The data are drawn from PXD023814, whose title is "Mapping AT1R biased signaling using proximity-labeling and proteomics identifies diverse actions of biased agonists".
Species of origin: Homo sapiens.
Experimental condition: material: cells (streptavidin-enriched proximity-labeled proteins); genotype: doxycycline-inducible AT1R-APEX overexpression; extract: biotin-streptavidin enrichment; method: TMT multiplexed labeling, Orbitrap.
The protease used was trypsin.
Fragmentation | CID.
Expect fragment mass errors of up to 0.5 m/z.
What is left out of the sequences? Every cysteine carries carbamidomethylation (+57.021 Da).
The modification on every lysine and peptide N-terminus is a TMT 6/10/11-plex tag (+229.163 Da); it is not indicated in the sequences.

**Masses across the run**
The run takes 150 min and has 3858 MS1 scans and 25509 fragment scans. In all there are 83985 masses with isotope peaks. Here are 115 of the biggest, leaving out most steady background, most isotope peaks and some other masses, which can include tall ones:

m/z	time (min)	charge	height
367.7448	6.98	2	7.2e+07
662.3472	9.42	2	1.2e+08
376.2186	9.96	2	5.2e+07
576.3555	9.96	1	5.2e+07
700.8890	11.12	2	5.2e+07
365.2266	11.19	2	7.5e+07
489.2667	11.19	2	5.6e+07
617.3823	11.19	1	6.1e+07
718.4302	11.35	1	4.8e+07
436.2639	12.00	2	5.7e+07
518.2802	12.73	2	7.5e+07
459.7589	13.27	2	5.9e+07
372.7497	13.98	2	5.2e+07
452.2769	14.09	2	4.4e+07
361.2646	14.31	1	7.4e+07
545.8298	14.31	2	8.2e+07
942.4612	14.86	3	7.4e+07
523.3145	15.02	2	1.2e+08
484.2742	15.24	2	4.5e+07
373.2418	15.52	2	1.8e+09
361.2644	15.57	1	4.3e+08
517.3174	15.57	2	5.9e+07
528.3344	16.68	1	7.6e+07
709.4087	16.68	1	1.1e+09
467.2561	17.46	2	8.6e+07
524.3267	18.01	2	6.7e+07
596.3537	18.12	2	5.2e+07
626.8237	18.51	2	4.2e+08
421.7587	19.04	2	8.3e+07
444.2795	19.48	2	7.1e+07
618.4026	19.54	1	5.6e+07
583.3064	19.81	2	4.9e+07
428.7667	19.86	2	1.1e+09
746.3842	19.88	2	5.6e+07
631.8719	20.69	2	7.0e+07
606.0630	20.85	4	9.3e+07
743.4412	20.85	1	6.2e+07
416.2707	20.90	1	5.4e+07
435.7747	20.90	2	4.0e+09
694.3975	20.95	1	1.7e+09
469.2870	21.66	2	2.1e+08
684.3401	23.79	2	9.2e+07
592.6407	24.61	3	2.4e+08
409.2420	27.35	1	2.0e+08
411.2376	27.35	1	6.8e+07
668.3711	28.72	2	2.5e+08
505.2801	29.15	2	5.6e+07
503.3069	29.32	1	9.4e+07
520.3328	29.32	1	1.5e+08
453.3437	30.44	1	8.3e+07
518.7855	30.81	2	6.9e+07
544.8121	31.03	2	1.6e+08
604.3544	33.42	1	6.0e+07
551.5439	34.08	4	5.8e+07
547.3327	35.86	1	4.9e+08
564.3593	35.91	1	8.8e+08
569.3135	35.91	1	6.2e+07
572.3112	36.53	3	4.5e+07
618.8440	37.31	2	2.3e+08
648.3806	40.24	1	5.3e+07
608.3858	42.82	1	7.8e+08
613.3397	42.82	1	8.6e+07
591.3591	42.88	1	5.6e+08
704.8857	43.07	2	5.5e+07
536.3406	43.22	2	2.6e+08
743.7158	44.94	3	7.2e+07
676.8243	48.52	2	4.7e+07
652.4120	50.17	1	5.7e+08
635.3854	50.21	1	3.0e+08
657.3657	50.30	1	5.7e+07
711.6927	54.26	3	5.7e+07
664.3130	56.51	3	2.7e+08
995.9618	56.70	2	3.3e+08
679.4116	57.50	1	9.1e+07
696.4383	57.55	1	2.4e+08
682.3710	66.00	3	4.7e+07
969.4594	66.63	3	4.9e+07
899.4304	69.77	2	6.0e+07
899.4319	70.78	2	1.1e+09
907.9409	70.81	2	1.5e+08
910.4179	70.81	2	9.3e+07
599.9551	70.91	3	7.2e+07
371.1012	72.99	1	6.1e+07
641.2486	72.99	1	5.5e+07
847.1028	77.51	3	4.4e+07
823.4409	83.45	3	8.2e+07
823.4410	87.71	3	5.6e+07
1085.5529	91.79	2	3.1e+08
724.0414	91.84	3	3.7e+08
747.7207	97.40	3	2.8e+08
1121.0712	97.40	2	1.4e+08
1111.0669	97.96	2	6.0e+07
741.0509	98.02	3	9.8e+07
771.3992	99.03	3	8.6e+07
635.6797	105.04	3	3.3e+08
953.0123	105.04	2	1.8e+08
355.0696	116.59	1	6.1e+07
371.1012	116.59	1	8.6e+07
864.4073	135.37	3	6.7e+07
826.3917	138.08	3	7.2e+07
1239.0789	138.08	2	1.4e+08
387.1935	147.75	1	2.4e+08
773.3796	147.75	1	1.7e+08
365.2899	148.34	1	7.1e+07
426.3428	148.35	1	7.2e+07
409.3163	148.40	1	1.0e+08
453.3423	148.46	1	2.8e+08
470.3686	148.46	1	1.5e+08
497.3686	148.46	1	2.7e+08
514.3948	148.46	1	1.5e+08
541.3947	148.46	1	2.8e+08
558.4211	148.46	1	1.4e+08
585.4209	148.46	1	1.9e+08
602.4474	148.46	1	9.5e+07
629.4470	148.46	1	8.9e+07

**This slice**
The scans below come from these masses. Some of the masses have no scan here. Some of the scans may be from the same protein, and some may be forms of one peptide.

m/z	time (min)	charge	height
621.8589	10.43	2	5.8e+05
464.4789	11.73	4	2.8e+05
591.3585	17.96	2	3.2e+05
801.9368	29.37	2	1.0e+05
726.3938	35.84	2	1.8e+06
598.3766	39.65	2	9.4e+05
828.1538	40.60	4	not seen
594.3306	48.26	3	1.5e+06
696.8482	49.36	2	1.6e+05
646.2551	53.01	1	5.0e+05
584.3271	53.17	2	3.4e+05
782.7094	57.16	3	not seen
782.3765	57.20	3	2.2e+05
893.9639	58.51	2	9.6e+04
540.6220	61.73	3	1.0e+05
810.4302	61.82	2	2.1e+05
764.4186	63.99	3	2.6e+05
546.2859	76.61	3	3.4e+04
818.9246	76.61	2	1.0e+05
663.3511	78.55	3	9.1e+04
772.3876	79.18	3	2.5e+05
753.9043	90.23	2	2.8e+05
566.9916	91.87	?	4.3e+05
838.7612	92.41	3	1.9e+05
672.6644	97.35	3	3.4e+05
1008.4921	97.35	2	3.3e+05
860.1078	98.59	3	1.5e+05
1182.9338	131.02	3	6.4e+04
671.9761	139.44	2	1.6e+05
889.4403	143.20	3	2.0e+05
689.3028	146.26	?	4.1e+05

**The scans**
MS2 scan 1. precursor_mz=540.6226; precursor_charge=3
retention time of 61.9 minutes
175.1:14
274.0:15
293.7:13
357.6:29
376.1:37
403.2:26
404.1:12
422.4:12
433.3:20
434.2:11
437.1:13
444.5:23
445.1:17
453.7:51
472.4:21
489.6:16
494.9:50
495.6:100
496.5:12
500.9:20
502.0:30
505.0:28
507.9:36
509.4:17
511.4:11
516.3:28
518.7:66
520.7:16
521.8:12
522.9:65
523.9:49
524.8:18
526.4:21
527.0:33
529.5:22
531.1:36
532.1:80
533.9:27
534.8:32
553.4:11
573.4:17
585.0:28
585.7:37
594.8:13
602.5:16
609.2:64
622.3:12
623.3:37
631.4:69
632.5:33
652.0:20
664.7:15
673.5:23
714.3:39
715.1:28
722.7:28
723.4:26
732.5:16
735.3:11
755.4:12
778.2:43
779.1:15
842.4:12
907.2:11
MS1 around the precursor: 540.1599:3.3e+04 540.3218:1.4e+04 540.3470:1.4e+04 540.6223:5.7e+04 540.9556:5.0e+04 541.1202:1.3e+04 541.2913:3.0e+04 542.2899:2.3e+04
Peptide: ELLEQM(+15.99)DLEVR [0.99]
From: Vesicle transport through interaction with t-SNAREs homolog 1A (VTI1A, Q96AJ9)
Fragment annotation:
y1: 175.1
y2: 274.0
y3: 403.2
y7^2: 453.7
b2: 472.4
b6^2: 495.6
y4: 516.3
y8^2: 518.7
prec-H2O^3: 534.8
b8^2: 609.2
y5 or y10^2: 631.4
b4 or b10-H2O^2: 714.3
b10^2: 723.4
y6: 778.2
y6 13C: 779.1
b5: 842.4

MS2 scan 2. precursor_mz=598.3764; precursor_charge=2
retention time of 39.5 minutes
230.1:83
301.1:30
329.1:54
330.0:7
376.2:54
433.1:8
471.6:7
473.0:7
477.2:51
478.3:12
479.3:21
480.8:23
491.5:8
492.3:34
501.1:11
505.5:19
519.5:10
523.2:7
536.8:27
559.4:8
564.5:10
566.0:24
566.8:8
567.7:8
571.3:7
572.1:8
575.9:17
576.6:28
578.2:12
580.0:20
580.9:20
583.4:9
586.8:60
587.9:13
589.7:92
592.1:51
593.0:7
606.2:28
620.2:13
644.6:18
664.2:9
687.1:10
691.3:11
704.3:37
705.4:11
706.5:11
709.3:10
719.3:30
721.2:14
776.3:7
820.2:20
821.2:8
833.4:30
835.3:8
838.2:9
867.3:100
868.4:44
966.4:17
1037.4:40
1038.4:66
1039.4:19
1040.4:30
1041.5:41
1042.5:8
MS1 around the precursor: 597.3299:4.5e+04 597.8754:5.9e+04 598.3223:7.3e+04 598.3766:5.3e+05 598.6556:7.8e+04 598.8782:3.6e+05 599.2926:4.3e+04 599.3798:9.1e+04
Peptide: AGFTITK [0.70]
From: Nucleoside diphosphate kinase homolog 7 (NME7, Q9Y5B8), if the peptide is right
Fragment annotation:
b1: 301.1
y1: 376.2
y2 or a3: 477.2
y3-H2O: 572.1
prec-H2O^2: 589.7
b4: 606.2
y4: 691.3
b5: 719.3
b6: 820.2
b6 13C: 821.2

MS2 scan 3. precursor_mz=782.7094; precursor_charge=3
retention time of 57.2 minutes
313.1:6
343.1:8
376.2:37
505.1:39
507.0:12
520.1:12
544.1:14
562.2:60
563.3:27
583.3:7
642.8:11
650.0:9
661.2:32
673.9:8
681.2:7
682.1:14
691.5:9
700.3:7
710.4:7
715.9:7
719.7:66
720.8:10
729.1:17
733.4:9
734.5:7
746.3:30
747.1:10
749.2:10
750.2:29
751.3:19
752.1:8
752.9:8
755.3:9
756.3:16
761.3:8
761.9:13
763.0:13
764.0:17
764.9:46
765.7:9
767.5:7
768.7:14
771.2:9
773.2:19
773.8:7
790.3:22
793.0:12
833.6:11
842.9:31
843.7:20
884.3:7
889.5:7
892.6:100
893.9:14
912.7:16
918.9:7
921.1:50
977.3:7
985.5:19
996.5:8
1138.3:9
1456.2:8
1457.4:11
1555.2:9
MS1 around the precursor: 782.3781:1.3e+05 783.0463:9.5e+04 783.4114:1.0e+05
Peptide: NYSWDDQCSAVEVGEK as its M+1 isotope [0.99]
From: Zinc finger FYVE domain-containing protein 9 (ZFYVE9, O95405)
Fragment annotation:
y1: 376.2
y2: 505.1
y3: 562.2
y3 13C: 563.3
b8^2: 650.0
y4: 661.2
b10-H2O^2: 719.7
b10^2: 729.1
y5: 790.3
b12^2: 842.9
y6: 889.5
b13^2: 892.6
b14^2: 921.1
b15^2: 985.5
b7: 1138.3

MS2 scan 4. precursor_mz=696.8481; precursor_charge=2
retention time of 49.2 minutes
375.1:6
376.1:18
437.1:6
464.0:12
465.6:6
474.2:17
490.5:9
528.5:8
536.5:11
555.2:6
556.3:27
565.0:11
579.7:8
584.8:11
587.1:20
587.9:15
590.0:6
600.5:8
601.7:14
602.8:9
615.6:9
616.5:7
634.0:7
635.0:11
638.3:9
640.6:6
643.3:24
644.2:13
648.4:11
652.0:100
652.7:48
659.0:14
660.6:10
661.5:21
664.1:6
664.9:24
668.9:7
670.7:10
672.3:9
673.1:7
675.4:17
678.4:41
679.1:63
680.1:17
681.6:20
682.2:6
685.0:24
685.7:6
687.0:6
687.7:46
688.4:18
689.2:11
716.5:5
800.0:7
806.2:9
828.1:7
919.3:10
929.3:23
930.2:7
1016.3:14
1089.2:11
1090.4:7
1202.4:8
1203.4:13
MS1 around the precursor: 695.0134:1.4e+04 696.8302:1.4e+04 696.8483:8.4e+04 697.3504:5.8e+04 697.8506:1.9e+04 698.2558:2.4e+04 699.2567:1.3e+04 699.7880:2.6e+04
Peptide: DELGPSTCLTA [0.99]
From: Cysteine-rich and transmembrane domain-containing protein 1 (CYSTM1, Q9H1C7)
Fragment annotation:
y4: 464.0
b2: 474.2
y5: 565.0
b3: 587.1
y6-H2O: 634.0
y6: 652.0
prec-H2O^2: 687.7
y8: 806.2
b6: 828.1
y9: 919.3
b7: 929.3
b7 13C: 930.2
b8: 1089.2
b8 13C: 1090.4
b9: 1202.4

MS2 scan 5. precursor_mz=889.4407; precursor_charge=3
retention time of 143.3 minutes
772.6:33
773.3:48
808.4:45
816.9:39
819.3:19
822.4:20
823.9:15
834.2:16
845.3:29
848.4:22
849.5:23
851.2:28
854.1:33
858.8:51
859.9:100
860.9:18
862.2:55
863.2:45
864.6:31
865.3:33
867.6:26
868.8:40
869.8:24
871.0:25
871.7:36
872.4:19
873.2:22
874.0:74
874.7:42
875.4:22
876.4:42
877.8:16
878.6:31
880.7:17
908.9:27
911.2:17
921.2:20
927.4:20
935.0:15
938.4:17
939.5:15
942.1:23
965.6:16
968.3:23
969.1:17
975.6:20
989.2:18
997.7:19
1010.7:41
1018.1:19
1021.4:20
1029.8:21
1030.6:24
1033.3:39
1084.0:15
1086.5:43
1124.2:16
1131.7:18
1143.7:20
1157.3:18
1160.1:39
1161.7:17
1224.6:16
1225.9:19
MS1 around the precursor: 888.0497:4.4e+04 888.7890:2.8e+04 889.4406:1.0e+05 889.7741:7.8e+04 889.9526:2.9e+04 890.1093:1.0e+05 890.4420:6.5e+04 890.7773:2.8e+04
Peptide: LDNYDAPDIANIAISNELFEEA [0.60]
From: Clathrin heavy chain 1 (CLTC, Q00610), if the peptide is right
Fragment annotation:
b12^2: 773.3
b13^2: 808.4
b14^2: 865.3
y8: 938.4
b16^2: 965.6
b18^2: 1086.5
b19^2: 1160.1
b20^2: 1224.6

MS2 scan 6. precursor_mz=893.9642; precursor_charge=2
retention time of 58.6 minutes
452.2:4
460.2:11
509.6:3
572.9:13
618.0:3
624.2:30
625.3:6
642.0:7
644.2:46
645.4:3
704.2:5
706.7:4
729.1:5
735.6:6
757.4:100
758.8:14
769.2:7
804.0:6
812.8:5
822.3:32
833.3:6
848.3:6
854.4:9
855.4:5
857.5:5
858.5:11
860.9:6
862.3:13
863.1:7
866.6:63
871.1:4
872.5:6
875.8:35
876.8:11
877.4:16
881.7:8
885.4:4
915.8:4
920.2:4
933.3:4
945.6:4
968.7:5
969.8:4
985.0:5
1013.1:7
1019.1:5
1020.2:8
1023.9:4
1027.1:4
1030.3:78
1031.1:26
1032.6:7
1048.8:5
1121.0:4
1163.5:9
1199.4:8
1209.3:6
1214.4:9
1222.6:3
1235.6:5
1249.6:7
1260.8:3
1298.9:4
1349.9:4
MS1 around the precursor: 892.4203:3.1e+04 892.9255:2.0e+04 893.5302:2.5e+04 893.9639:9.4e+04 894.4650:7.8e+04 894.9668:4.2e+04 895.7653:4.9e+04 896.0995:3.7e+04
Peptide: DDLAIPPPDYGAASR [0.99]
From: BAR/IMD domain-containing adapter protein 2 (BAIAP2, Q9UQB8)
Fragment annotation:
b2: 460.2
y6: 624.2
y6 13C: 625.3
b4: 644.2
b4 13C: 645.4
b5: 757.4
b6: 854.4
b6 13C: 855.4
y10: 1030.3
y10 13C: 1031.1
b9: 1163.5
y12: 1214.4

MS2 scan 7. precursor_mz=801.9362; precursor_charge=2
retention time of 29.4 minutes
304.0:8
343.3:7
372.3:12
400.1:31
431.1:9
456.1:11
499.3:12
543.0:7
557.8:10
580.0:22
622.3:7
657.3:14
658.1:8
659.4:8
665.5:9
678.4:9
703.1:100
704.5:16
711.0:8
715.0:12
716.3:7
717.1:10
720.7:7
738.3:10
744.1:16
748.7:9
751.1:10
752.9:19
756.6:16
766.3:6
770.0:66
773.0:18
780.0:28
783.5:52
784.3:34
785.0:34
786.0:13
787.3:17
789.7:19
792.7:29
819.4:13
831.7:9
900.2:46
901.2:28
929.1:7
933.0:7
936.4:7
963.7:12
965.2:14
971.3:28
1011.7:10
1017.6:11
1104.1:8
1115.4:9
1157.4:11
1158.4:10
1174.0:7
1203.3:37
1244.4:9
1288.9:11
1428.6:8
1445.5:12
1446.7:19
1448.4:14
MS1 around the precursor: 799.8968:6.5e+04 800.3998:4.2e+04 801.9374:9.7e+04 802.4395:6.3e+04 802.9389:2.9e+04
Peptide: GIVSAQDASLQER [0.99]
From: Centriolar coiled-coil protein of 110 kDa (CCP110, O43303)
Fragment annotation:
y2: 304.0
b2: 400.1
b3: 499.3
b5: 657.3
y6: 703.1
b6: 785.0
b6 13C: 786.0
prec-H2O^2: 792.7
b7: 900.2
b7 13C: 901.2
y8-NH3: 929.1
b8: 971.3
y10: 1104.1
y11: 1203.3
b12: 1428.6

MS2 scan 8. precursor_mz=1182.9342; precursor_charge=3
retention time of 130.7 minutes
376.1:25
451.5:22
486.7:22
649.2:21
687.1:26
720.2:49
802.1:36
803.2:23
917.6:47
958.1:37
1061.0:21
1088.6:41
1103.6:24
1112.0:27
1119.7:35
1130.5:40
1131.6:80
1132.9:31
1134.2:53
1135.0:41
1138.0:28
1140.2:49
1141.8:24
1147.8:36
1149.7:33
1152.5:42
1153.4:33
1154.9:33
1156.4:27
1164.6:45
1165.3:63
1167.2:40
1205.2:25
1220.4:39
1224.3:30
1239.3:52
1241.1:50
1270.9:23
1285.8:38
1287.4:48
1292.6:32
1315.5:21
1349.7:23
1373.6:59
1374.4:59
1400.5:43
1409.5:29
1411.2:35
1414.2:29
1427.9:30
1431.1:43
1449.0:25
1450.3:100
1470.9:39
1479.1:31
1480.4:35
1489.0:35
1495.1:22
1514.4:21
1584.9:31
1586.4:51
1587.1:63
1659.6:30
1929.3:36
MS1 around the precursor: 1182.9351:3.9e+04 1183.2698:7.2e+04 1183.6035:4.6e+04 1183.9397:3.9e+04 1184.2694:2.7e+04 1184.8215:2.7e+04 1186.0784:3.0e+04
Peptide: GAVDDDVAEADIISTVEFNHSGELLATGDK [0.90]
From: Serine/threonine-protein phosphatase 2A 55 kDa regulatory subunit B alpha isoform (PPP2R2A, P63151)
Fragment annotation:
y1: 376.1
b8^2: 486.7
y4: 649.2
b5: 687.1
y5: 720.2
b6: 802.1
b6 13C: 803.2
y19^2: 1130.5
b20^2: 1164.6
b11: 1287.4
y24^2: 1373.6
b12: 1400.5
b25^2: 1414.2
y25^2: 1431.1
y12: 1470.9
b29^2: 1586.4

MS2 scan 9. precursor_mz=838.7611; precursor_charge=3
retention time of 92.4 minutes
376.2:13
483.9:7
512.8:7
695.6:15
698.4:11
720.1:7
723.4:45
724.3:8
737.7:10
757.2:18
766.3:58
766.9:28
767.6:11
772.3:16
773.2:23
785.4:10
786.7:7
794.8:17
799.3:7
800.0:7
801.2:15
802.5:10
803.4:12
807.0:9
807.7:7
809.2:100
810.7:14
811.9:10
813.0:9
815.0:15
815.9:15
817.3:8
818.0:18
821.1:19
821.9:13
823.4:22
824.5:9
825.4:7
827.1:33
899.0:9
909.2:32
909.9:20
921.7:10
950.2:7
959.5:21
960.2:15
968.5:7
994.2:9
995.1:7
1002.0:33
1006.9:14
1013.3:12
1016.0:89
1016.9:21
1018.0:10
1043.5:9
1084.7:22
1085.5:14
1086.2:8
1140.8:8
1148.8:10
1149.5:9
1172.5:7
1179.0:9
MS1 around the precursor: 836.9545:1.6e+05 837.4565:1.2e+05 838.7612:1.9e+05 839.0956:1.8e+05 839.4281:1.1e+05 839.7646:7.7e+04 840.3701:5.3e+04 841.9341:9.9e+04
Peptide: DVAEEIANYRPTLDTLHEQA [0.99]
From: Spectrin beta chain, non-erythrocytic 1 (SPTBN1, Q01082)
Fragment annotation:
y6: 698.4
b17^3: 723.4
b12^2: 794.8
b19^3: 809.2
y14^2: 815.0
b14^2: 909.2
b15^2: 959.5
b16^2: 1016.0
b17^2: 1084.7
b18^2: 1149.5

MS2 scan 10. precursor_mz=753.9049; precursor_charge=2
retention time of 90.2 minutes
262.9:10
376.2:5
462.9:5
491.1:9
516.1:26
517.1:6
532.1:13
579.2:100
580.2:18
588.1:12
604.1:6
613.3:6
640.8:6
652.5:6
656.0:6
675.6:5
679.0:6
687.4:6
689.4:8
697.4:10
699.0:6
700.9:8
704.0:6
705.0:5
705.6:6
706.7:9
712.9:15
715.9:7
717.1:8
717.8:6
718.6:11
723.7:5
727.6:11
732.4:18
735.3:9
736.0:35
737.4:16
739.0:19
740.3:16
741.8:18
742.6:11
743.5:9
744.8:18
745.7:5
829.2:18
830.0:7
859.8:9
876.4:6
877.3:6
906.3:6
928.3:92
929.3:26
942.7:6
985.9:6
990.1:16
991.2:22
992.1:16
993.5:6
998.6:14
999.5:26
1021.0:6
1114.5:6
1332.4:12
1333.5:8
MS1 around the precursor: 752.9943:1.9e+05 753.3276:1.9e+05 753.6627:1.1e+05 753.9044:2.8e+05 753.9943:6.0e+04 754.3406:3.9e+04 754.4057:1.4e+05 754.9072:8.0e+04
Peptide: YADPVTDLLDR [0.99]
From: Carboxy-terminal domain RNA polymerase II polypeptide A small phosphatase 2 (CTDSP2, O14595)
Fragment annotation:
y4: 516.1
y4 13C: 517.1
b3: 579.2
b3 13C: 580.2
y5-H2O: 613.3
y6: 732.4
prec-H2O^2: 744.8
b6: 876.4
y8: 928.3
y8 13C: 929.3
b7: 991.2
b7 13C: 992.1
y10: 1114.5
b10: 1332.4
b10 13C: 1333.5

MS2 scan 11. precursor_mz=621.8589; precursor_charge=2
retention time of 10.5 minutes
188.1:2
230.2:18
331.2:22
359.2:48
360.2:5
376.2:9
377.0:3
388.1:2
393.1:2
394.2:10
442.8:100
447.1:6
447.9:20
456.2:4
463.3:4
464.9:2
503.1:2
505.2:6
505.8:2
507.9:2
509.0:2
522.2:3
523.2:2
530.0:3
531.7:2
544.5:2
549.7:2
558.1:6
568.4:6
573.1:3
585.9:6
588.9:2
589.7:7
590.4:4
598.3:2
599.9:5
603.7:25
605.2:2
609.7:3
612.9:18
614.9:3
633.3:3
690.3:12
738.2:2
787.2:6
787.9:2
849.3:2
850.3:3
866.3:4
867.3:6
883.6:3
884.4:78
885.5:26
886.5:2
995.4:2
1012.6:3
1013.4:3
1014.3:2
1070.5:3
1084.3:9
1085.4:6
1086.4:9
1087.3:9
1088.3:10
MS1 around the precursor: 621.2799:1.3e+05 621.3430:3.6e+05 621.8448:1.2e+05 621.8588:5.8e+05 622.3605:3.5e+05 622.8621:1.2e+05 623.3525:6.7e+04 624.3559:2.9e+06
Peptide: EPPGQEK [0.99]
From: Cystine/glutamate transporter (SLC7A11, Q9UPY5)
Fragment annotation:
a1: 331.2
b1: 359.2
b1 13C: 360.2
y1: 376.2
y5^2: 394.2
y6^2: 442.8
b2: 456.2
y2: 505.2
prec-H2O^2: 612.9
y3: 633.3
y4: 690.3
b5: 738.2
b6-H2O: 849.3
b6-NH3: 850.3
y6-H2O: 866.3
y6: 884.4
y6 13C: 885.5

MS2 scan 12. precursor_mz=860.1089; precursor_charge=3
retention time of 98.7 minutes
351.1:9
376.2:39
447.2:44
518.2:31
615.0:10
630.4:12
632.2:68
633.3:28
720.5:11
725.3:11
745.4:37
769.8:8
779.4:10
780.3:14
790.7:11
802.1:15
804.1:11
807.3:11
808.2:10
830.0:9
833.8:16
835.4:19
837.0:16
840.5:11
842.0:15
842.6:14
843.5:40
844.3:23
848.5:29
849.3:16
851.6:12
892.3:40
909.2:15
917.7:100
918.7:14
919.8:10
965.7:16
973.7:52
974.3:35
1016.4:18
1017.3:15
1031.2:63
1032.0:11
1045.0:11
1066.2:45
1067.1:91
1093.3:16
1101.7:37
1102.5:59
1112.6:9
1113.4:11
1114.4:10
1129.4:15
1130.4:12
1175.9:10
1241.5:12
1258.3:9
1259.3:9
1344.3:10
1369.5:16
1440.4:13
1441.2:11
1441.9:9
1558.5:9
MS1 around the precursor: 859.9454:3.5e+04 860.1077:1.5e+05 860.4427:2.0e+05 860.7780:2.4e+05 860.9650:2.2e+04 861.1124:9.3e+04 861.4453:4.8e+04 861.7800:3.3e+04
Peptide: CGSPEEVLQAEQEFLANAK [0.60]
From: 18S rRNA aminocarboxypropyltransferase (TSR3, Q9UJK0), if the peptide is right
Fragment annotation:
y1: 376.2
y2 or b2: 447.2
y4: 632.2
y4 13C: 633.3
y5: 745.4
b12^2: 779.4
y6: 892.3
b14^2: 917.7
b15^2: 973.7
y17^2 or b17^2: 1066.2
b18^2: 1102.5

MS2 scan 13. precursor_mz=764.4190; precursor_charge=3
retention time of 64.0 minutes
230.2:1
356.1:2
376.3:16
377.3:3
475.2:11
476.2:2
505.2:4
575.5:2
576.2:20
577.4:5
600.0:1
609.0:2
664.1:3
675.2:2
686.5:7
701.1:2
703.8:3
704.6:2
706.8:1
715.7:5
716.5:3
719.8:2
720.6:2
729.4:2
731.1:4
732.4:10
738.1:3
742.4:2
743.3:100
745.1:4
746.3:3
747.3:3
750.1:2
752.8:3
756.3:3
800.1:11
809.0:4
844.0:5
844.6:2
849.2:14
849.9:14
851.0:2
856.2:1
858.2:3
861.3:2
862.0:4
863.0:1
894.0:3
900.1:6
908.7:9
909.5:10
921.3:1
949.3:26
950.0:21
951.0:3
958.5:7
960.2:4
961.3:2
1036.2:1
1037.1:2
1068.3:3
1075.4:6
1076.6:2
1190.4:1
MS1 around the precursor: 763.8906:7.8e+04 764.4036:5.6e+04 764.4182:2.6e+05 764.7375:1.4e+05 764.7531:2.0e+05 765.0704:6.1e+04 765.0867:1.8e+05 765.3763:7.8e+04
Peptide: TALSETQDPEEVSVTVK [0.90]
From: Clathrin heavy chain 1 (CLTC, Q00610)
Fragment annotation:
y1: 376.3
y1 13C: 377.3
y2: 475.2
y2 13C: 476.2
y3: 576.2
y3 13C: 577.4
y9^2: 609.0
y4: 675.2
b11^2: 715.7
b12-H2O^2: 756.3
b13-H2O^2: 800.1
b13^2: 809.0
b14-H2O^2: 849.2
b15^2: 908.7
b16-H2O^2: 949.3
b16^2: 958.5
b8: 1075.4

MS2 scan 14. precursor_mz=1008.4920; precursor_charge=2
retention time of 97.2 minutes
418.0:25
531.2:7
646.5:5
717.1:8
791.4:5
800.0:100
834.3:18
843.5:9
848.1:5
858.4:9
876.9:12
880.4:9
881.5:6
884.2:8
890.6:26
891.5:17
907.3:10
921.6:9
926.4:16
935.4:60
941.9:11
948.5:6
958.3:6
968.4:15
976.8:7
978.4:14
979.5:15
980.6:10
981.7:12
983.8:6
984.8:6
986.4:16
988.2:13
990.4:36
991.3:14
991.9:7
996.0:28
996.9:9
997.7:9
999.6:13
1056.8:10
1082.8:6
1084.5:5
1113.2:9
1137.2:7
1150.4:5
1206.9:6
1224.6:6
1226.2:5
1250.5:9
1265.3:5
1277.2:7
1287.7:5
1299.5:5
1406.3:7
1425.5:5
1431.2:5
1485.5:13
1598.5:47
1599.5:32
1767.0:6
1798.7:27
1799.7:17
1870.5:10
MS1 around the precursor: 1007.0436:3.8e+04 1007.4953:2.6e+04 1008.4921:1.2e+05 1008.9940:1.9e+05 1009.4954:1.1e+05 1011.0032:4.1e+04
Peptide: TSIDAYDNFDNISLAQ [0.99]
From: Clathrin heavy chain 1 (CLTC, Q00610)
Fragment annotation:
y4 or b2: 418.0
b5: 717.1
b6: 880.4
b6 13C: 881.5
y8: 907.3
prec-H2O^2: 999.6
y11: 1299.5
y13 or b11: 1485.5
y14: 1598.5
y14 13C: 1599.5
b14: 1798.7
b14 13C: 1799.7

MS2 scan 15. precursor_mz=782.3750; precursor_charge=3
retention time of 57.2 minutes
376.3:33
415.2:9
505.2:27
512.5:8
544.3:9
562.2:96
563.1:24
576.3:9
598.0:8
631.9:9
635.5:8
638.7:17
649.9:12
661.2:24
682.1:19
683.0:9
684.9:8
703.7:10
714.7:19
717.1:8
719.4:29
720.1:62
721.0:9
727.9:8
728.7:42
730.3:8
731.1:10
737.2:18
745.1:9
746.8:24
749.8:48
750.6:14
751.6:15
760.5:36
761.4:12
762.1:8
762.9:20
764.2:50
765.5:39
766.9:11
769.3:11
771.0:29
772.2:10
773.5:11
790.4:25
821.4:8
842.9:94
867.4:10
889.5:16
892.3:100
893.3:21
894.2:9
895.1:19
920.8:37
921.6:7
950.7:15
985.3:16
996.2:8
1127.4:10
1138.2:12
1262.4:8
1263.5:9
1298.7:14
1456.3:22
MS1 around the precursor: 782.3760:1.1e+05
Peptide: NYSWDDQCSAVEVGEK [0.99]
From: Zinc finger FYVE domain-containing protein 9 (ZFYVE9, O95405)
Fragment annotation:
y1: 376.3
y2: 505.2
y3-H2O: 544.3
y3: 562.2
y3 13C: 563.1
b3-H2O: 576.3
b8^2: 649.9
y4: 661.2
b10^2: 728.7
b11-H2O^2: 769.3
y5: 790.4
b12^2: 842.9
y13-H2O^2 or a5: 867.4
y6: 889.5
b13^2: 892.3
b14^2: 920.8
b15^2: 985.3
b7: 1138.2
b10: 1456.3

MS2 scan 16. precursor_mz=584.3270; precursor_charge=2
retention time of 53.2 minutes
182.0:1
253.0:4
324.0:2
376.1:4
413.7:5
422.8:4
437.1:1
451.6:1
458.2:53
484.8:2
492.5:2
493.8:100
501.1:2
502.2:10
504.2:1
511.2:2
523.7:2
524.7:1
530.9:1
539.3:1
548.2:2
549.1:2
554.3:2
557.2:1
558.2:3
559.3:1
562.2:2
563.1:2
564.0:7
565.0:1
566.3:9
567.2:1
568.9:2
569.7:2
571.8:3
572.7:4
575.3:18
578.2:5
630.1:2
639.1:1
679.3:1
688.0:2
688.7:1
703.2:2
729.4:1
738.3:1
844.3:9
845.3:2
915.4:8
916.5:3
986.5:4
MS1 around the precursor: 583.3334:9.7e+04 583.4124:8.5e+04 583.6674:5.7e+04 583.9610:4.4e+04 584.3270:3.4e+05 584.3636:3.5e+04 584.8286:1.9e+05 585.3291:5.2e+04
Peptide: EAVTTIAAY [0.90]
From: Unconventional myosin-Ib (MYO1B, O43795)
Fragment annotation:
y1: 182.0
y2: 253.0
y3: 324.0
prec-H2O^2: 575.3
b6: 844.3
b6 13C: 845.3
b7: 915.4
b7 13C: 916.5
b8: 986.5

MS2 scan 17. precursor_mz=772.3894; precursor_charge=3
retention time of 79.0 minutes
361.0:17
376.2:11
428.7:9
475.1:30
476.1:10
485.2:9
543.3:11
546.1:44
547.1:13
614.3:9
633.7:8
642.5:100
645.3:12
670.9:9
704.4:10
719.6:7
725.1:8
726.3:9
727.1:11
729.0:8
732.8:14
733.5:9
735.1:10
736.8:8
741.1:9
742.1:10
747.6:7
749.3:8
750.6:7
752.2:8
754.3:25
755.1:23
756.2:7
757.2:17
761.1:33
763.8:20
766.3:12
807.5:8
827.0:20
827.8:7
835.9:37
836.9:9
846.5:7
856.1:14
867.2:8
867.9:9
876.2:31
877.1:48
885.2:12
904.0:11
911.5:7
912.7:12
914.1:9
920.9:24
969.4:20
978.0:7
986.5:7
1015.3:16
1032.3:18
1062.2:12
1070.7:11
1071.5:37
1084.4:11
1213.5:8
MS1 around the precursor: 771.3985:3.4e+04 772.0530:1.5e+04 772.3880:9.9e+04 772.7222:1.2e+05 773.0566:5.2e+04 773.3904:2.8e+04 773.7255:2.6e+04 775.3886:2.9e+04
Peptide: SAPELELDQAGENSVANWR [0.99]
From: Phosphatidylinositol 4-kinase alpha (PI4KA, P42356)
Fragment annotation:
y2: 361.0
y3: 475.1
y3 13C: 476.1
b3: 485.2
y4: 546.1
y4 13C: 547.1
b4: 614.3
b10^2: 642.5
y5: 645.3
b11^2: 670.9
b12-H2O^2: 726.3
b12^2: 735.1
prec-H2O^3: 766.3
b14-H2O^2: 827.0
b14^2: 835.9
y7: 846.5
b15-H2O^2: 876.2
b15^2: 885.2
b16^2: 920.9
b7: 969.4
b17^2: 978.0
y9: 1032.3
b8: 1084.4

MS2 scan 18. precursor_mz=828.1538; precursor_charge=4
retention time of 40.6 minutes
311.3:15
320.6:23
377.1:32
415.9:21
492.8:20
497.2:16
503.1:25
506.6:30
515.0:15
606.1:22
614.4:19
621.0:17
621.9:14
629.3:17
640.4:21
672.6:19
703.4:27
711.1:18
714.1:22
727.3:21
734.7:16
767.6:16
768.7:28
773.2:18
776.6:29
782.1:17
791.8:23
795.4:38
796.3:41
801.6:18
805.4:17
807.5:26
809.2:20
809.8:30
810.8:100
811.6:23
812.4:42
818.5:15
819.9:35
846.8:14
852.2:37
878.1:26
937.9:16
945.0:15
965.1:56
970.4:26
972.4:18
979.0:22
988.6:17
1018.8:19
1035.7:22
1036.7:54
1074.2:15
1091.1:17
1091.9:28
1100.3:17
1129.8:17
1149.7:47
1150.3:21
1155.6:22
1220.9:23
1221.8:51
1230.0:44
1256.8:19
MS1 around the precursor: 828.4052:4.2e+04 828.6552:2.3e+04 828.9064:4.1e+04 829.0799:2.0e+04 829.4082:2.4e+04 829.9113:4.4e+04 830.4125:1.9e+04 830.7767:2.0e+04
Peptide: ADSHLVCVQNDDGNYQTQAISIHNQPR [0.99]
From: Zinc finger FYVE domain-containing protein 9 (ZFYVE9, O95405)
Fragment annotation:
b4^2: 320.6
b5^2: 377.1
y4-NH3: 497.2
b3: 503.1
b7^2: 506.6
b4: 640.4
b14^2: 878.1
y17^2: 979.0
y9: 1035.7
b17^2: 1074.2
y19^2: 1100.3
y20^2: 1149.7
b20^2 or y21^2: 1230.0

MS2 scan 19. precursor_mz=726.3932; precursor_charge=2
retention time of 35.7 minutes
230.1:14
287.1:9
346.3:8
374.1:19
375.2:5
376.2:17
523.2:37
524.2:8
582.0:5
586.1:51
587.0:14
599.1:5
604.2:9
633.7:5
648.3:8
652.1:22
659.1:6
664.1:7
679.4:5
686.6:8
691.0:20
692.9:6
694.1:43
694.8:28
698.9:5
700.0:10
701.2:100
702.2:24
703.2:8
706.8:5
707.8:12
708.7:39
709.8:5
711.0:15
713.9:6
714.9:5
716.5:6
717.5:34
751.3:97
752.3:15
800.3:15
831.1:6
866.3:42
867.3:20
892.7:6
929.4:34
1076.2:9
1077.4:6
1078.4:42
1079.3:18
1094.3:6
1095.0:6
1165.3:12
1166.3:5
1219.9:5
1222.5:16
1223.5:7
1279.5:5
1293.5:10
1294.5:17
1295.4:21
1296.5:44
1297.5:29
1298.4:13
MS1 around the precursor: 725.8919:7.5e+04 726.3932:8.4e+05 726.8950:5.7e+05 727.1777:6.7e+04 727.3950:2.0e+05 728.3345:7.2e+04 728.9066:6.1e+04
Peptide: GSPDDVEFK [0.99]
From: Tyrosine-protein phosphatase non-receptor type substrate 1 (SIRPA, P78324) (or a close relative)
Fragment annotation:
b1: 287.1
b2: 374.1
b2 13C: 375.2
y1: 376.2
y2: 523.2
y2 13C: 524.2
b4: 586.1
b4 13C: 587.0
y3: 652.1
b5: 701.2
b5 13C: 702.2
prec-H2O^2: 717.5
y4: 751.3
y4 13C: 752.3
b6: 800.3
y5: 866.3
y5 13C: 867.3
b7: 929.4
y7: 1078.4
y7 13C: 1079.3

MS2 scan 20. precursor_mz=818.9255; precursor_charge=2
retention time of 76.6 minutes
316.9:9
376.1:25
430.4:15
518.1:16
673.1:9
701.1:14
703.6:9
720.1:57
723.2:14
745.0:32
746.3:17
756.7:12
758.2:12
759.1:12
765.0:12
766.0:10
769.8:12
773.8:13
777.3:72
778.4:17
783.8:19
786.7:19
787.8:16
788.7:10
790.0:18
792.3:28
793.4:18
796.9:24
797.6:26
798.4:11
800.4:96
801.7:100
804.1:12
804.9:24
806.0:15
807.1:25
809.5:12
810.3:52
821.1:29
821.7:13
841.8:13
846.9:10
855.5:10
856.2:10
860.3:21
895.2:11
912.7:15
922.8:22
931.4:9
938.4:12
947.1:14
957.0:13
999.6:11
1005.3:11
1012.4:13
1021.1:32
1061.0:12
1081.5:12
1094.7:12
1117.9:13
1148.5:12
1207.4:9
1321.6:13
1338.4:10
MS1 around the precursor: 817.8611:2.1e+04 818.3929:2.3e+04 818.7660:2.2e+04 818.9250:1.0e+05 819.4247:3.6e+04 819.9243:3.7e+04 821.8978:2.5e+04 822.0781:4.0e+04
Peptide: SLSVEDSLECLR [0.98]
From: Clathrin heavy chain 1 (CLTC, Q00610)
Fragment annotation:
b1: 316.9
y5-NH3: 673.1
b5: 745.0
y6: 777.3
y6 13C: 778.4
b6: 860.3
b7: 947.1
y8: 1021.1
y10: 1207.4

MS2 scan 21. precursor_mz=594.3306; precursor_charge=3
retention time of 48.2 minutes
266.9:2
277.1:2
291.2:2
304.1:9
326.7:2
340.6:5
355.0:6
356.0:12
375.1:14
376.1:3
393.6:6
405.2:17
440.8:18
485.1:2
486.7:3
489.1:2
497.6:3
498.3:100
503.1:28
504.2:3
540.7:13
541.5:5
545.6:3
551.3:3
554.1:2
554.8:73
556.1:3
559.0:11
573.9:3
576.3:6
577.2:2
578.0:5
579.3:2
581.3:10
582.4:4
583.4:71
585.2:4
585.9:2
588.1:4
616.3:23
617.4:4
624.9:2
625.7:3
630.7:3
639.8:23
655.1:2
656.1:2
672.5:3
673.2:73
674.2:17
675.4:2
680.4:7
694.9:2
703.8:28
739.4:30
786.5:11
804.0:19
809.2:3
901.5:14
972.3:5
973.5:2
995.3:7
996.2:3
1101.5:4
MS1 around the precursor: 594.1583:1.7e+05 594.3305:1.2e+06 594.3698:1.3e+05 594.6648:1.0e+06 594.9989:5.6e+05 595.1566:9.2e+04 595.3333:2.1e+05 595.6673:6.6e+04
Peptide: HTLVEADIGIQAER [0.99]
From: Spectrin beta chain, non-erythrocytic 1 (SPTBN1, Q01082)
Fragment annotation:
b3^2: 291.2
y2: 304.1
b4^2: 340.6
y3: 375.1
y3 13C: 376.1
y7^2: 393.6
b5^2: 405.2
b6^2: 440.8
y9^2: 486.7
b7^2: 498.3
y4: 503.1
y4 13C: 504.2
y10^2: 551.3
b8^2: 554.8
b3: 581.3
b3 13C: 582.4
b9^2: 583.4
y5: 616.3
y5 13C: 617.4
b10^2: 639.8
y6: 673.2
y6 13C: 674.2
b4: 680.4
b11^2: 703.8
b12^2: 739.4
y7: 786.5
b13^2: 804.0
y8: 901.5
y10: 1101.5

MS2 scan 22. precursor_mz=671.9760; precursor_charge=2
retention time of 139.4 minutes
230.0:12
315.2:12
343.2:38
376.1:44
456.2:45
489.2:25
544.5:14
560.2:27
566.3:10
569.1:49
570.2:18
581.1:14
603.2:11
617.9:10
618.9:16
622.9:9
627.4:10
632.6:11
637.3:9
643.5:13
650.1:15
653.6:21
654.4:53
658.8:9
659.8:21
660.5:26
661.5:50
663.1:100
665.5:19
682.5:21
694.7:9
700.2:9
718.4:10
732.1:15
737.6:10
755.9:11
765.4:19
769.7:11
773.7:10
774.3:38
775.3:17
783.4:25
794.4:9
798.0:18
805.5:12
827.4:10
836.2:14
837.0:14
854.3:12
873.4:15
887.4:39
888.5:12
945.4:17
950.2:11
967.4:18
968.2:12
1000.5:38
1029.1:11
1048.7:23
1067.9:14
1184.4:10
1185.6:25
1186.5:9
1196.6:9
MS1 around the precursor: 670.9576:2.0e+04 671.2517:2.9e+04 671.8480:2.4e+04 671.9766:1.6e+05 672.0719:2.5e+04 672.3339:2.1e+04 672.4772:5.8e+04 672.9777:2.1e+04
Peptide: LLILTAIK [0.99]
From: Clathrin heavy chain 1 (CLTC, Q00610) (or a close relative)
Fragment annotation:
a1: 315.2
b1: 343.2
y1: 376.1
b2: 456.2
y2: 489.2
y3: 560.2
b3: 569.1
b3 13C: 570.2
y4: 661.5
prec-H2O^2: 663.1
b4: 682.5
b5-H2O: 765.4
y5: 774.3
y5 13C: 775.3
b5: 783.4
b6: 854.3
y6: 887.4
y6 13C: 888.5
b7: 967.4
y7: 1000.5

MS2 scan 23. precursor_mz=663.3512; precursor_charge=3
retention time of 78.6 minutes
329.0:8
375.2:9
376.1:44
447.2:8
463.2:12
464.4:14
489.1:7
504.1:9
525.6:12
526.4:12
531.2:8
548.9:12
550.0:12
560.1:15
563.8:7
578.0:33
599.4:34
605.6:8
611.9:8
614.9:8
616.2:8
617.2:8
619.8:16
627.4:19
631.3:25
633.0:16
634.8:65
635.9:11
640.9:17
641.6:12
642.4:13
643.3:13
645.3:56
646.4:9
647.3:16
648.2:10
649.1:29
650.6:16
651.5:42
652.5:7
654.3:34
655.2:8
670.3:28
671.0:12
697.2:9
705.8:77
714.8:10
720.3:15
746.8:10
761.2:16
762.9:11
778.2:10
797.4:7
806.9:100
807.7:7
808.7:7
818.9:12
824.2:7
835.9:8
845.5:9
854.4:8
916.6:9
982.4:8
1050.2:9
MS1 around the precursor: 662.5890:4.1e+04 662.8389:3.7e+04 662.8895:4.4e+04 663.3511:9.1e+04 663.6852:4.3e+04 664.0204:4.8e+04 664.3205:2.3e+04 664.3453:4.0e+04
Peptide: GEDPPPDIFAAADSK [0.90]
From: AT-rich interactive domain-containing protein 1A (ARID1A, O14497)
Fragment annotation:
y1: 376.1
y2: 463.2
b8^2: 525.6
b3: 531.2
y3-H2O: 560.1
y3: 578.0
b9^2: 599.4
b10^2: 634.8
y4: 649.1
b11^2: 670.3
b12^2: 705.8
y5: 720.3
b14^2: 806.9
b8: 1050.2

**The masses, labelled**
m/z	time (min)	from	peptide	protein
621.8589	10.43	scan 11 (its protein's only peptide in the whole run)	EPPGQEK	SLC7A11 (rests on one peptide)
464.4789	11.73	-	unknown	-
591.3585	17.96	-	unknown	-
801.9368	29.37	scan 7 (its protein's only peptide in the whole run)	GIVSAQDASLQER	CCP110 (rests on one peptide)
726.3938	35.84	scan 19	GSPDDVEFK	SIRPA (or a close relative)
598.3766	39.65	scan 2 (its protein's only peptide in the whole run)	AGFTITK (uncertain)	NME7, if the peptide is right (rests on one peptide)
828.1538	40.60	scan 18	ADSHLVCVQNDDGNYQTQAISIHNQPR	ZFYVE9
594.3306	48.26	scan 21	HTLVEADIGIQAER	SPTBN1
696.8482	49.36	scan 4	DELGPSTCLTA	CYSTM1
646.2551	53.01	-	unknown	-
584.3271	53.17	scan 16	EAVTTIAAY	MYO1B
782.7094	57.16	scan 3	NYSWDDQCSAVEVGEK as its M+1 isotope	ZFYVE9
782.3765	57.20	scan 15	NYSWDDQCSAVEVGEK	ZFYVE9
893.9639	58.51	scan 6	DDLAIPPPDYGAASR	BAIAP2
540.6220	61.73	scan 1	ELLEQM(+15.99)DLEVR	VTI1A
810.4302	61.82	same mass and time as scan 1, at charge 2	ELLEQM(+15.99)DLEVR	VTI1A
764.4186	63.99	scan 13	TALSETQDPEEVSVTVK	CLTC
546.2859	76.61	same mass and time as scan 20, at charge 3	SLSVEDSLECLR	CLTC
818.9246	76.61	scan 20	SLSVEDSLECLR	CLTC
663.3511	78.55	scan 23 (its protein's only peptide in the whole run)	GEDPPPDIFAAADSK	ARID1A (rests on one peptide)
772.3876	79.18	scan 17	SAPELELDQAGENSVANWR	PI4KA
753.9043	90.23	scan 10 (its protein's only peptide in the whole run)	YADPVTDLLDR	CTDSP2 (rests on one peptide)
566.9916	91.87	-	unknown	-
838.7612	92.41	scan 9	DVAEEIANYRPTLDTLHEQA	SPTBN1
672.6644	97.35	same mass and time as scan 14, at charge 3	TSIDAYDNFDNISLAQ	CLTC
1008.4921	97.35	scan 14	TSIDAYDNFDNISLAQ	CLTC
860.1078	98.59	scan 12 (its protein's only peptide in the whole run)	CGSPEEVLQAEQEFLANAK (uncertain)	TSR3, if the peptide is right (rests on one peptide)
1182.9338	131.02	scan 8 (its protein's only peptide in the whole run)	GAVDDDVAEADIISTVEFNHSGELLATGDK	PPP2R2A (rests on one peptide)
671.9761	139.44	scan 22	LLILTAIK	CLTC (or a close relative)
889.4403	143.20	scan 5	LDNYDAPDIANIAISNELFEEA (uncertain)	CLTC, if the peptide is right
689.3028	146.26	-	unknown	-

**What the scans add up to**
- Scans 3, 15 and 18: 2 peptides of Zinc finger FYVE domain-containing protein 9 (ZFYVE9, O95405). These scans cover residues 119-134 and 1169-1195 of its 1425 residues.
- Scans 9 and 21: 2 peptides of Spectrin beta chain, non-erythrocytic 1 (SPTBN1, Q01082). These scans cover residues 570-583 and 788-807 of its 2364 residues.
- Scans 13, 14, 20 and 22: 4 peptides of Clathrin heavy chain 1 (CLTC, Q00610). These scans cover residues 657-668, 977-993, 1027-1034 and 1482-1497 of its 1675 residues. 1 of the peptides could also come from a close relative. Scan 5 may belong here too.